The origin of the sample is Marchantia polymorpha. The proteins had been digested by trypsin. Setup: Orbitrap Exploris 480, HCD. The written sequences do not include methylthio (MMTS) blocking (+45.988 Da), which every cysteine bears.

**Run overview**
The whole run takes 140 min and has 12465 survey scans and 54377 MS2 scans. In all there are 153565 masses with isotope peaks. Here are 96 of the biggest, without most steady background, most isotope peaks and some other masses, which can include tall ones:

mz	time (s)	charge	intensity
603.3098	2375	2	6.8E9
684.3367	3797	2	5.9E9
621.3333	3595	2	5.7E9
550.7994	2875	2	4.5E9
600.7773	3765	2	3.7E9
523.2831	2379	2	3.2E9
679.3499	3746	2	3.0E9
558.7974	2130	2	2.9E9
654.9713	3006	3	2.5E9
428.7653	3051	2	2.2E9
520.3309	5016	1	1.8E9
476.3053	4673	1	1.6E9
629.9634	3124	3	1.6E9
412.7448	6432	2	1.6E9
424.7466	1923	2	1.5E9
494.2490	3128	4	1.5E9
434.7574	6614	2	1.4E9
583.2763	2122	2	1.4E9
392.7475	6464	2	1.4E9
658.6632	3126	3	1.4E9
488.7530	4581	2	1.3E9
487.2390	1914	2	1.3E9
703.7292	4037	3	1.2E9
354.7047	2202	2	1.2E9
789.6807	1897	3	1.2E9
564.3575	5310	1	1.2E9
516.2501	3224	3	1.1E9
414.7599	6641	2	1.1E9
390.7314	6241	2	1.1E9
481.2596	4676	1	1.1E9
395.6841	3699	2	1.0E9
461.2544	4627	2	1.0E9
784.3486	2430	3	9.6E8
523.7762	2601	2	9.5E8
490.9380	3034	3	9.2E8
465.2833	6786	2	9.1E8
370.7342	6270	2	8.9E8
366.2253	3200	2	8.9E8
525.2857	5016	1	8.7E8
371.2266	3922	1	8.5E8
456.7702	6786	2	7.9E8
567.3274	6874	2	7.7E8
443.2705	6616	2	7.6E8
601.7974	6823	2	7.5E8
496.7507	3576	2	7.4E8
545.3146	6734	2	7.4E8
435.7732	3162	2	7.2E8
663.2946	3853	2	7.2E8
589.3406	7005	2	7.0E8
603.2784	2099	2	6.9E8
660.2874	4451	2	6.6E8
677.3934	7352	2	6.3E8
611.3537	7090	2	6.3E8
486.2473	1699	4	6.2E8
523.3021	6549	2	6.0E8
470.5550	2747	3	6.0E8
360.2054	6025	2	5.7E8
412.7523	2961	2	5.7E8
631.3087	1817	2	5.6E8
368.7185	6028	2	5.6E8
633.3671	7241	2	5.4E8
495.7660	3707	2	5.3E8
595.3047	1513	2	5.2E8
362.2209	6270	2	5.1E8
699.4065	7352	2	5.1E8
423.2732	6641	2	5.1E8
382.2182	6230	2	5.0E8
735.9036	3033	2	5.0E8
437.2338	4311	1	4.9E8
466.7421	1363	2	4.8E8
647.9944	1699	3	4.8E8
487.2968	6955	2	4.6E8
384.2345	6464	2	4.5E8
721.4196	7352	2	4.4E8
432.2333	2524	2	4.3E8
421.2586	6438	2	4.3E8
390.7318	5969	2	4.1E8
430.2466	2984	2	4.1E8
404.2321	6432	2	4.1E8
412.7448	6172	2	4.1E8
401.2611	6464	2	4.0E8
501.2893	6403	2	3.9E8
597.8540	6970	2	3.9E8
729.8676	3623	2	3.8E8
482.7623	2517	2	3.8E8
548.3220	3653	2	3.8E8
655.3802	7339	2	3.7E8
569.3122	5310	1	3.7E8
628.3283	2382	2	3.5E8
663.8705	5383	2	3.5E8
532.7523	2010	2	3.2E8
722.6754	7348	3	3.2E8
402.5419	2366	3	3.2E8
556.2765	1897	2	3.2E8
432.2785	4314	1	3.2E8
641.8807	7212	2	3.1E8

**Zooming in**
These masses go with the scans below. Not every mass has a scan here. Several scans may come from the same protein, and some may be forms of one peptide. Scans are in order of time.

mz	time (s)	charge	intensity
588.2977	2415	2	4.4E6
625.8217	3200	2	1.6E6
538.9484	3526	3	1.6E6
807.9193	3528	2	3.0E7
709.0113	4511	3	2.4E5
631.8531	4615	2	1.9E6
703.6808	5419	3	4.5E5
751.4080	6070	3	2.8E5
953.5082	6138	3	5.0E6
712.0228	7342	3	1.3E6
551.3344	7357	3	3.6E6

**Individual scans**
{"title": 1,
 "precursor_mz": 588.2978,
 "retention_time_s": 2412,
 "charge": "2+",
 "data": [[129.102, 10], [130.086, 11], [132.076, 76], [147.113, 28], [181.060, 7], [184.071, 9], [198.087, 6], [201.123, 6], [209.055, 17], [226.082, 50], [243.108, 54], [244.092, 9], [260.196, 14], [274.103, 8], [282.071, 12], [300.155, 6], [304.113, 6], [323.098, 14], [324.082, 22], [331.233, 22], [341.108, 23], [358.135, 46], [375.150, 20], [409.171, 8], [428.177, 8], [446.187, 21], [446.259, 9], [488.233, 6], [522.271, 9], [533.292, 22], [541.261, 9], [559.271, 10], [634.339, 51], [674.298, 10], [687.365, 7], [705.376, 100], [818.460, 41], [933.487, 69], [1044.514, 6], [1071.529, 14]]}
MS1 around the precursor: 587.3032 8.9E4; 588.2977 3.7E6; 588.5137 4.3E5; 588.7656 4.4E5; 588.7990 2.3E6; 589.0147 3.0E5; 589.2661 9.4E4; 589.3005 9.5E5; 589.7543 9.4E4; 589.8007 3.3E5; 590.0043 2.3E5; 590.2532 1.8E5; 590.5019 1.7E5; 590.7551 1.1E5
Fragment ions:
mz,ion
147.113,y(1)+ +K
260.196,y(2)+ +I
331.233,y(3)+ +A
446.259,y(4)+ +D
533.292,y(5)+ +S
634.339,y(6)+ +T
705.376,y(7)+ +A
818.460,y(8)+ +I
933.487,y(9)+ +D
243.108,b(2)+ +NQ
358.135,b(3)+ +D
129.102,y(1)-H2O+
130.086,y(1)-NH3+
687.365,y(7)-H2O+
1044.514,y(10)-NH3+
522.271,y(10)-H2O++
226.082,b(2)-NH3+
341.108,b(3)-NH3+
244.092,internal QD
274.103,internal SDA
300.155,internal DIA
304.113,internal TSD
375.150,internal ATSD
First choice: NQDIATSDAIK, probability 0.99

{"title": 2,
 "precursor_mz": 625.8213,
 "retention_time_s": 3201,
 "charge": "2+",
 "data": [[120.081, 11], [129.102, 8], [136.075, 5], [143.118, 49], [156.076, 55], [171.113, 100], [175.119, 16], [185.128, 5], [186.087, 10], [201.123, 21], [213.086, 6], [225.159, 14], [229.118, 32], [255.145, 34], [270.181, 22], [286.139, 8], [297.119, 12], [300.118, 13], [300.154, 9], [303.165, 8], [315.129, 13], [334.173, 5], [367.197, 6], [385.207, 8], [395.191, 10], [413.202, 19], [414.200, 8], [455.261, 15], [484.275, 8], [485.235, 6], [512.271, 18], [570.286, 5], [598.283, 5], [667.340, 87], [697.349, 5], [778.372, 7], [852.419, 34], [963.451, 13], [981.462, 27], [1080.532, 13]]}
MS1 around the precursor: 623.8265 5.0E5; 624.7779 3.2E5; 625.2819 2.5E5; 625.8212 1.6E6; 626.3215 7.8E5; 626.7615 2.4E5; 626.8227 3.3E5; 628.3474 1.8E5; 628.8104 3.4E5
Fragment ions:
mz,ion
156.076,y(1)+ +H
255.145,y(2)+ +V
455.261,y(4)+ +SI
570.286,y(5)+ +D
667.340,y(6)+ +P
334.173,y(6)++
852.419,y(8)+ +GQ
981.462,y(9)+ +E
1080.532,y(10)+ +V
171.113,b(2)+ +VA
270.181,b(3)+ +V
963.451,y(9)-H2O+
778.372,b(8)-H2O+
143.118,a(2)+
186.087,internal GQ
201.123,internal SI
213.086,internal PD
229.118,internal VE
286.139,internal VEG
297.119,internal EGQ-H2O
300.118,internal PDS
300.154,internal AVE
315.129,internal EGQ
413.202,internal PDSI
414.200,internal VEGQ
512.271,internal PDSIV
First choice: VAVEGQPDSIVH, probability 0.99

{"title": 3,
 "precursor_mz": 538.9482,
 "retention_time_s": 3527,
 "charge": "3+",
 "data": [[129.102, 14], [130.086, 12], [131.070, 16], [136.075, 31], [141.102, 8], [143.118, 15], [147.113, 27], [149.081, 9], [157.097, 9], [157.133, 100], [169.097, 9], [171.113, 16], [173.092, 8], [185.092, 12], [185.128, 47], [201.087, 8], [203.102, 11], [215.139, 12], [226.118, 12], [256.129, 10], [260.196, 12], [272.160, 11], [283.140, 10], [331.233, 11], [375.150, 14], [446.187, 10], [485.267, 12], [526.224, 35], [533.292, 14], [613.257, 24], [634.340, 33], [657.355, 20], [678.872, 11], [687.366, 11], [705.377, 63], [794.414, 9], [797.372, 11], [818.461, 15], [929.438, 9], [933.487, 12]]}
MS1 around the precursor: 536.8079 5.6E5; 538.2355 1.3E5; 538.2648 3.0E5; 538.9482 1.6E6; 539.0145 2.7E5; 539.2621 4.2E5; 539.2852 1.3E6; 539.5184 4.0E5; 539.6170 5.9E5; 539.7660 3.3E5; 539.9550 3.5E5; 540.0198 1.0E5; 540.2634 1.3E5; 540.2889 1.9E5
Compared with scan 1, this peptide measures about 439.24 Da heavier. Recurring here: scan 1's y(1)+, y(2)+, y(3)+, y(5)+, y(6)+, y(7)+, y(8)+ and y(9)+. Shifted by that mass: scan 1's b(3)+ to 797.372 (b(8)+ here).
Fragment ions:
mz,ion
147.113,y(1)+ +K
260.196,y(2)+ +I
331.233,y(3)+ +A
533.292,y(5)+ +SD
634.340,y(6)+ +T
705.377,y(7)+ +A
818.461,y(8)+ +I
933.487,y(9)+ +D
185.128,b(2)+ +AI
272.160,b(3)+ +S
797.372,b(8)+
129.102,y(1)-H2O+
130.086,y(1)-NH3+
687.366,y(7)-H2O+
157.133,a(2)+
141.102,internal PA-CO
157.097,internal SP-CO
169.097,internal PA
173.092,internal AT
185.092,internal SP
256.129,internal SPA
283.140,internal PAN
375.150,internal ATSD
526.224,internal PANQD
First choice: AISPANQDIATSDAIK, probability 0.99

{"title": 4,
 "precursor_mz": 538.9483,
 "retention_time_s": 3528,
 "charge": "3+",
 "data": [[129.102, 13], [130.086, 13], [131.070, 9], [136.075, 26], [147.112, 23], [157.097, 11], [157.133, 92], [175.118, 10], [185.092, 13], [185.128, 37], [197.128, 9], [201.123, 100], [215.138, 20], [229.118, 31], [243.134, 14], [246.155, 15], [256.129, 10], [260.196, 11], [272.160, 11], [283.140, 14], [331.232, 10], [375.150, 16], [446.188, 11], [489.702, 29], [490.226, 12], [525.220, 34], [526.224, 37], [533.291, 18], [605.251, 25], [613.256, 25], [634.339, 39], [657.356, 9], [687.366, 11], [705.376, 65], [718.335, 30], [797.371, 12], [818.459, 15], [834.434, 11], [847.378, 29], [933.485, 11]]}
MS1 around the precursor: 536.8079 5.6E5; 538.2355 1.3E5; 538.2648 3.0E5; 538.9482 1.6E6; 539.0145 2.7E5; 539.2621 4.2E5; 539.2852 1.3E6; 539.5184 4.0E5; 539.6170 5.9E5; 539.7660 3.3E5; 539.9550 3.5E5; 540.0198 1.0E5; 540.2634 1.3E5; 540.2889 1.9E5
The same precursor as scan 3 and at about the same time. Recurring here: that scan's y(1)+, y(2)+, y(3)+, y(5)+, y(6)+, y(7)+, y(8)+ and y(9)+.
Fragment ions:
mz,ion
147.112,y(1)+ +K
260.196,y(2)+ +I
331.232,y(3)+ +A
533.291,y(5)+ +SD
634.339,y(6)+ +T
705.376,y(7)+ +A
818.459,y(8)+ +I
933.485,y(9)+ +D
185.128,b(2)+ +AI
272.160,b(3)+ +S
797.371,b(8)+
129.102,y(1)-H2O+
130.086,y(1)-NH3+
687.366,y(7)-H2O+
157.133,a(2)+
256.129,internal SPA
283.140,internal PAN
375.150,internal ATSD
526.224,internal PANQD
First choice: AISPANQDIATSDAIK, probability 0.99

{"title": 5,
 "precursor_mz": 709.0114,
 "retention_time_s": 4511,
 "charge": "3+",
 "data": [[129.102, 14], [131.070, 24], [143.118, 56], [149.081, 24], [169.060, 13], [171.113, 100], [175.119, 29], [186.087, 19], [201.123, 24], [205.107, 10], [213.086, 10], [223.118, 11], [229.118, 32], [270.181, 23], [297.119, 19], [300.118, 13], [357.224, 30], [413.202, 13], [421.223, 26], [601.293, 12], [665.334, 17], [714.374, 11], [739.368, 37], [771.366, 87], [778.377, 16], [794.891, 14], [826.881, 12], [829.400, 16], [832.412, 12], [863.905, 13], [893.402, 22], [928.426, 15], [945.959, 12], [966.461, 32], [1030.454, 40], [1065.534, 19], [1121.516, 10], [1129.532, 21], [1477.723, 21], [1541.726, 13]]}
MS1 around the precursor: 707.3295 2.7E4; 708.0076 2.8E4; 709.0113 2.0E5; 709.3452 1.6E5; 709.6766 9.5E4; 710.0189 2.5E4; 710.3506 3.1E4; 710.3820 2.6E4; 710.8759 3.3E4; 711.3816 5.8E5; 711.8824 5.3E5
Relative to scan 2, the neutral mass is about 874.38 Da heavier. Recurring here: scan 2's b(2)+ and b(3)+. Shifted by that mass, divided by the ion's charge: that scan's y(1)+ to 1030.454 (y(8)+ here), y(2)+ to 1129.532 (y(9)+ here), y(6)+ to 1541.726 (y(13)+ here), y(6)++ to 771.366 (y(13)++ here).
Fragment ions:
mz,ion
175.119,y(1)+ +R
421.223,y(3)+ +M[Oxidation]V
778.377,y(6)+ +IEN[Deamidated]
893.402,y(7)+ +D
1030.454,y(8)+ +H
1129.532,y(9)+ +V
1541.726,y(13)+
771.366,y(13)++
863.905,y(15)++ +GQ
928.426,y(16)++ +E
171.113,b(2)+ +VA
270.181,b(3)+ +V
357.224,y(3)-CH4SO+
601.293,y(5)-CH4SO+
714.374,y(6)-CH4SO+
829.400,y(7)-CH4SO+
966.461,y(8)-CH4SO+
1065.534,y(9)-CH4SO+
1477.723,y(13)-CH4SO+
739.368,y(13)-CH4SO++
826.881,y(14)-NH3++
143.118,a(2)+
186.087,internal GQ
201.123,internal SI
213.086,internal PD
229.118,internal VE
300.118,internal PDS
413.202,internal PDSI
First choice: VAVEGQPDSIVHDIEN[Deamidated]M[Oxidation]VR, probability 0.98

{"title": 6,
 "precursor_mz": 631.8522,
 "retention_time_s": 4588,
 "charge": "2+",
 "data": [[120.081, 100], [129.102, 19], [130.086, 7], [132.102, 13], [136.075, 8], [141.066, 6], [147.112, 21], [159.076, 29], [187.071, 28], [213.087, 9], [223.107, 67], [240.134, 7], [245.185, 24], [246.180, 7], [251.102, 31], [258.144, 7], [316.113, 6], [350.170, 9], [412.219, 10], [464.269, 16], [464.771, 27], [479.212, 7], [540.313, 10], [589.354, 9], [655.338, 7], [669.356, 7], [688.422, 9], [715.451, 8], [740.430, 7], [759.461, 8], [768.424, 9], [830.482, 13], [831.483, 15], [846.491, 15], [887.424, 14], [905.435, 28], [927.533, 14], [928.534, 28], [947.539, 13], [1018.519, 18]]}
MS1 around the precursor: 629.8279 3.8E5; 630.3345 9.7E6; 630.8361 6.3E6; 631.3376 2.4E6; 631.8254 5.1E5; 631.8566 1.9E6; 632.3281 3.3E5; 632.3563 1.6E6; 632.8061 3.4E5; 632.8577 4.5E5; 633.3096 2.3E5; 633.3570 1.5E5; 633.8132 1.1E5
Fragment ions:
mz,ion
132.102,y(1)+ +L
245.185,y(2)+ +I
251.102,b(2)+ +SY
350.170,b(3)+ +V
479.212,b(4)+ +E
905.435,b(8)+
1018.519,b(9)+ +I
887.424,b(8)-H2O+
223.107,a(2)+
412.219,internal PNSI
136.075,imm. Y
First choice: SYVEKPNSIIL, probability 0.99

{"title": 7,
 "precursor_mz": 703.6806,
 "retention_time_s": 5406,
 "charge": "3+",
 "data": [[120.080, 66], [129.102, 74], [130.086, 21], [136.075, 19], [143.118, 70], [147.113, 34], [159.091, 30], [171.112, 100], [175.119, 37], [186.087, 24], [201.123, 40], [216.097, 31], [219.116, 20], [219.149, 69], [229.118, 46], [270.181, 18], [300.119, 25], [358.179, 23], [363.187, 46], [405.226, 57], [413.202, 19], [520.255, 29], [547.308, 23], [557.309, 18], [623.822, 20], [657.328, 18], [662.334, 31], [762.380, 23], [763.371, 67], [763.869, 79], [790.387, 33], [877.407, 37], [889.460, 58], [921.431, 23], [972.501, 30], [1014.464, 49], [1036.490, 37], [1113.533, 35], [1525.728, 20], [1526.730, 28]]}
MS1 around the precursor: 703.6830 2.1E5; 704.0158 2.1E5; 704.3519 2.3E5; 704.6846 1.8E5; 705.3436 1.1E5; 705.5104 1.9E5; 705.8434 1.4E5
Compared with scan 5, the neutral mass is about 15.99 Da lighter. Shared peaks include scan 5's b(2)+, b(3)+ and y(1)+. Shifted by that mass: scan 5's y(3)+ to 405.226, y(6)+ to 762.380, y(7)+ to 877.407, y(8)+ to 1014.464, y(9)+ to 1113.533.
Fragment ions:
mz,ion
175.119,y(1)+ +R
405.226,y(3)+ +MV
520.255,y(4)+ +N[Deamidated]
762.380,y(6)+ +IE
877.407,y(7)+ +D
1014.464,y(8)+ +H
1113.533,y(9)+ +V
657.328,y(11)++ +SI
1525.728,y(13)+ +PD
763.371,y(13)++
171.112,b(2)+ +VA
270.181,b(3)+ +V
143.118,a(2)+
300.119,internal PDS
413.202,internal PDSI
763.869,y(13)++ isotope
1526.730,y(13)+ isotope
First choice: VAVEGQPDSIVHDIEN[Deamidated]MVR, probability 0.99

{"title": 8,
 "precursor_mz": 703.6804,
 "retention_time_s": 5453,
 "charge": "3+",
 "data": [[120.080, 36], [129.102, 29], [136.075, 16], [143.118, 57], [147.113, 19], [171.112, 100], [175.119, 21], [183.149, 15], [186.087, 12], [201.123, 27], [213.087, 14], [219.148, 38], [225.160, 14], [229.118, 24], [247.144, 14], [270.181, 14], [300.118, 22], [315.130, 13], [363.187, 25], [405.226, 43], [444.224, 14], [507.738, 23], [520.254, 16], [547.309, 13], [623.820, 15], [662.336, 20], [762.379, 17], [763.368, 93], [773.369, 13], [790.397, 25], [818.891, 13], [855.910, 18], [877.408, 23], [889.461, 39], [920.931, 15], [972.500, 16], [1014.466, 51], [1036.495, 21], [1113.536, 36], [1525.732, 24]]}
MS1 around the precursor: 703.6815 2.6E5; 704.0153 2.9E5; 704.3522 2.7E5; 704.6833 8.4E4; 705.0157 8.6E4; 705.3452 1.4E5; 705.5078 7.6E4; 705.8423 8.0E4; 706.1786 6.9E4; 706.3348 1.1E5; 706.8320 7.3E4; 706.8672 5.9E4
The same precursor as scan 7. Shared peaks include scan 7's y(3)+, y(4)+, y(6)+, y(7)+, y(8)+, y(9)+, y(13)+ and y(13)++.
Fragment ions:
mz,ion
175.119,y(1)+ +R
405.226,y(3)+ +MV
520.254,y(4)+ +N[Deamidated]
762.379,y(6)+ +IE
877.408,y(7)+ +D
1014.466,y(8)+ +H
507.738,y(8)++
1113.536,y(9)+ +V
1525.732,y(13)+
763.368,y(13)++
855.910,y(15)++ +GQ
171.112,b(2)+ +VA
270.181,b(3)+ +V
818.891,y(14)-NH3++
143.118,a(2)+
186.087,internal GQ
201.123,internal SI
213.087,internal PD
229.118,internal VE
300.118,internal PDS
315.130,internal EGQ
First choice: VAVEGQPDSIVHDIEN[Deamidated]MVR, probability 0.99

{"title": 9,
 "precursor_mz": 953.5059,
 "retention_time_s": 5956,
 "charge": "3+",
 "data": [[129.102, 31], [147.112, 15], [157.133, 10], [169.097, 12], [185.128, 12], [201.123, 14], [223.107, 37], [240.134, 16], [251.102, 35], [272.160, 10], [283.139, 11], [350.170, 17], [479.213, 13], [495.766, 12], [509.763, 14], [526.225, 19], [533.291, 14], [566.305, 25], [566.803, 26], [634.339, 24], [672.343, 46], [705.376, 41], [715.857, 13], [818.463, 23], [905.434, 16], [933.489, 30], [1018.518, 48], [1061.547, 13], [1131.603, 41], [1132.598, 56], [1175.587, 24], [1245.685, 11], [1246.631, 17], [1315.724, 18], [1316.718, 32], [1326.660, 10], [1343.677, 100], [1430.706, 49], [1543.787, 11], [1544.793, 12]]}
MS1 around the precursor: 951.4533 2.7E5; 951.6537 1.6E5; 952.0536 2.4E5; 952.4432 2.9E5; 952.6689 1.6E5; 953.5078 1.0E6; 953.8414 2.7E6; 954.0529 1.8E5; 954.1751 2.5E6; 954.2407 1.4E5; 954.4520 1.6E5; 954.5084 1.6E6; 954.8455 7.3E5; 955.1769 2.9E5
Compared with scan 4, this peptide measures about 1243.67 Da heavier. Shared peaks include scan 4's y(1)+, y(5)+, y(6)+, y(7)+, y(8)+ and y(9)+.
Fragment ions:
mz,ion
147.112,y(1)+ +K
533.291,y(5)+
634.339,y(6)+ +T
705.376,y(7)+ +A
818.463,y(8)+ +I
933.489,y(9)+ +D
1061.547,y(10)+ +Q
1175.587,y(11)+ +N
1246.631,y(12)+ +A
1343.677,y(13)+ +P
672.343,y(13)++
1430.706,y(14)+ +S
715.857,y(14)++
1543.787,y(15)+ +I
251.102,b(2)+ +SY
350.170,b(3)+ +V
479.213,b(4)+ +E
905.434,b(8)+
1018.518,b(9)+ +I
509.763,b(9)++
1131.603,b(10)+ +I
566.305,b(10)++
1315.724,b(12)+ +LA
129.102,y(1)-H2O+
1326.660,y(13)-NH3+
223.107,a(2)+
157.133,internal LA-CO
169.097,internal PA
185.128,internal LA
201.123,internal SI
272.160,internal AIS
283.139,internal PAN
526.225,internal PANQD
566.803,b(10)++ isotope
1132.598,b(10)+ isotope
1544.793,y(15)+ isotope
First choice: SYVEKPNSIILAISPANQDIATSDAIK, probability 0.99

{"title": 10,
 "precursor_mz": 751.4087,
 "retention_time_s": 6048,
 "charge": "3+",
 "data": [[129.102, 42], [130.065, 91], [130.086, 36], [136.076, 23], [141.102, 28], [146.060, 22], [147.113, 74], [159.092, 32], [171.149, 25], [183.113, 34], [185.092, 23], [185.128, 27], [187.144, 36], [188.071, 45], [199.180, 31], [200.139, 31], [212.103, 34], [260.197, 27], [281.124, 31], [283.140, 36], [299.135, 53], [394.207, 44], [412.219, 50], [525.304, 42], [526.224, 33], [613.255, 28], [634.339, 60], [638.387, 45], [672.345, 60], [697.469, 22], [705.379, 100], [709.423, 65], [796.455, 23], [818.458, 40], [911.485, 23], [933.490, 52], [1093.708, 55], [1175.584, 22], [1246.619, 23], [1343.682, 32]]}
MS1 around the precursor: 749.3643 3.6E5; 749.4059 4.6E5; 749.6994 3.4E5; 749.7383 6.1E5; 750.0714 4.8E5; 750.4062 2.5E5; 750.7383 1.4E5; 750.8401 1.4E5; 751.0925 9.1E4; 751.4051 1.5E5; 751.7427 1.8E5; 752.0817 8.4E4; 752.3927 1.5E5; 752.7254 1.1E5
Against scan 9, this peptide measures about 606.29 Da lighter. Shared peaks include that scan's y(6)+, y(7)+, y(8)+, y(9)+, y(11)+, y(12)+, y(13)+ and y(13)++. Shifted by that mass: that scan's b(8)+ to 299.135 (b(3)+ here), b(9)+ to 412.219 (b(4)+ here), b(10)+ to 525.304 (b(5)+ here), b(12)+ to 709.423 (b(7)+ here).
Fragment ions:
mz,ion
147.113,y(1)+ +K
260.197,y(2)+ +I
634.339,y(6)+
705.379,y(7)+ +A
818.458,y(8)+ +I
933.490,y(9)+ +D
1175.584,y(11)+ +NQ
1246.619,y(12)+ +A
1343.682,y(13)+ +P
672.345,y(13)++
212.103,b(2)+ +PN
299.135,b(3)+ +S
412.219,b(4)+ +I
525.304,b(5)+ +I
638.387,b(6)+ +L
709.423,b(7)+ +A
129.102,y(1)-H2O+
130.086,y(1)-NH3+
281.124,b(3)-H2O+
394.207,b(4)-H2O+
185.092,internal SP
185.128,internal LA
283.140,internal PAN
526.224,internal PANQD
First choice: PNSIILAISPANQDIATSDAIK, probability 0.98

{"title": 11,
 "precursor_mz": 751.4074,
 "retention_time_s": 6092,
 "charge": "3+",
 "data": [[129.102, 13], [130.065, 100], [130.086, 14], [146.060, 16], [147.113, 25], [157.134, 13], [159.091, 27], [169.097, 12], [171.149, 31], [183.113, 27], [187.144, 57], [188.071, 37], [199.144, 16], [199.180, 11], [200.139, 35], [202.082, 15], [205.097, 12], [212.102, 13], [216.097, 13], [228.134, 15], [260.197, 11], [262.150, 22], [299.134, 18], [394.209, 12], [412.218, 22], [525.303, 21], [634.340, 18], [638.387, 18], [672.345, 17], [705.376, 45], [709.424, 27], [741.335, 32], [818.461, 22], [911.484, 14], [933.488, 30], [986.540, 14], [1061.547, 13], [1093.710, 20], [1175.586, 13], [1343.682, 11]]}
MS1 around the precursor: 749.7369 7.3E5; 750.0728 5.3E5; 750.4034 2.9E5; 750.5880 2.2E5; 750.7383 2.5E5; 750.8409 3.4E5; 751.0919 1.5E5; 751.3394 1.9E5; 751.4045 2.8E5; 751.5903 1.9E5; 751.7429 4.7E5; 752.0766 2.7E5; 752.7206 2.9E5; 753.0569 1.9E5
Same precursor as scan 10. Shared peaks include scan 10's y(2)+, y(6)+, y(7)+, y(8)+, y(9)+, y(11)+, y(13)+ and y(13)++.
Fragment ions:
mz,ion
147.113,y(1)+ +K
260.197,y(2)+ +I
634.340,y(6)+
705.376,y(7)+ +A
818.461,y(8)+ +I
933.488,y(9)+ +D
1061.547,y(10)+ +Q
1175.586,y(11)+ +N
1343.682,y(13)+ +PA
672.345,y(13)++
212.102,b(2)+ +PN
299.134,b(3)+ +S
412.218,b(4)+ +I
525.303,b(5)+ +I
638.387,b(6)+ +L
709.424,b(7)+ +A
129.102,y(1)-H2O+
130.086,y(1)-NH3+
394.209,b(4)-H2O+
First choice: PNSIILAISPANQDIATSDAIK, probability 0.99

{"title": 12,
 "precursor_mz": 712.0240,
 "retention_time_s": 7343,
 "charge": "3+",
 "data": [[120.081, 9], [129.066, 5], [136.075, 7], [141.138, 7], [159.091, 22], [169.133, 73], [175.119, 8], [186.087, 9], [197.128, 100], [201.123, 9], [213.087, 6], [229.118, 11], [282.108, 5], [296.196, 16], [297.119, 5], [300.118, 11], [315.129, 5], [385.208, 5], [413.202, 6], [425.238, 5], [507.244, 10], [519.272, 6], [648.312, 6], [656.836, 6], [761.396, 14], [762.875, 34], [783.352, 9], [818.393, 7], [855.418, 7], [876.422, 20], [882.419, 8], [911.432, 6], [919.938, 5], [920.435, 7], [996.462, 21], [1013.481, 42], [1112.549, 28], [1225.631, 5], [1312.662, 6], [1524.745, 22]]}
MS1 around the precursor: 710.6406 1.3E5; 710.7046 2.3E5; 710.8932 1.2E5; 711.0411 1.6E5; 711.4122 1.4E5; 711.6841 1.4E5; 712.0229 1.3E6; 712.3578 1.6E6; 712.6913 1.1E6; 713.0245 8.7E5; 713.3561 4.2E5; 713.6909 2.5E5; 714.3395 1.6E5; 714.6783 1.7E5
Fragment ions:
mz,ion
175.119,y(1)+ +R
519.272,y(4)+ +NMV
648.312,y(5)+ +E
761.396,y(6)+ +I
876.422,y(7)+ +D
1013.481,y(8)+ +H
507.244,y(8)++
1112.549,y(9)+ +V
1225.631,y(10)+ +I
1312.662,y(11)+ +S
656.836,y(11)++
1524.745,y(13)+ +PD
762.875,y(13)++
855.418,y(15)++ +GQ
919.938,y(16)++ +E
197.128,b(2)+ +[Delta:H(2)C(2)]-VA
296.196,b(3)+ +V
425.238,b(4)+ +E
996.462,y(8)-NH3+
818.393,y(14)-NH3++
911.432,y(16)-NH3++
169.133,a(2)+
186.087,internal GQ
201.123,internal SI
213.087,internal PD
229.118,internal VE
282.108,internal PDS-H2O
297.119,internal EGQ-H2O
300.118,internal PDS
315.129,internal EGQ
413.202,internal PDSI
920.435,y(16)++ isotope
First choice: [Delta:H(2)C(2)]-VAVEGQPDSIVHDIENMVR, probability 0.85

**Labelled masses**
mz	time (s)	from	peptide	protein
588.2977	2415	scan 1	NQDIATSDAIK	Uncharacterized protein (A0AAF6ANV0)
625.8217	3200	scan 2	VAVEGQPDSIVH	Uncharacterized protein (A0AAF6ANV0)
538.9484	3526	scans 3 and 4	AISPANQDIATSDAIK	Uncharacterized protein (A0AAF6ANV0)
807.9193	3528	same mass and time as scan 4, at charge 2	AISPANQDIATSDAIK	Uncharacterized protein (A0AAF6ANV0)
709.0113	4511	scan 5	VAVEGQPDSIVHDIEN[Deamidated]M[Oxidation]VR	Uncharacterized protein (A0AAF6ANV0)
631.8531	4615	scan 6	SYVEKPNSIIL	Uncharacterized protein (A0AAF6ANV0)
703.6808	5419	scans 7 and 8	VAVEGQPDSIVHDIEN[Deamidated]MVR	Uncharacterized protein (A0AAF6ANV0)
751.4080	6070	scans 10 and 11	PNSIILAISPANQDIATSDAIK	Uncharacterized protein (A0AAF6ANV0)
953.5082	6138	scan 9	SYVEKPNSIILAISPANQDIATSDAIK	Uncharacterized protein (A0AAF6ANV0)
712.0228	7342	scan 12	[Delta:H(2)C(2)]-VAVEGQPDSIVHDIENMVR	Uncharacterized protein (A0AAF6ANV0)
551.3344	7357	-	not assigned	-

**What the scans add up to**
- Scans 1, 2, 3, 4, 5, 6, 7, 8, 9, 10, 11 and 12: 7 peptides of Uncharacterized protein (Mp_1g11000, A0AAF6ANV0). These scans cover residues 148-193 of its 711 residues.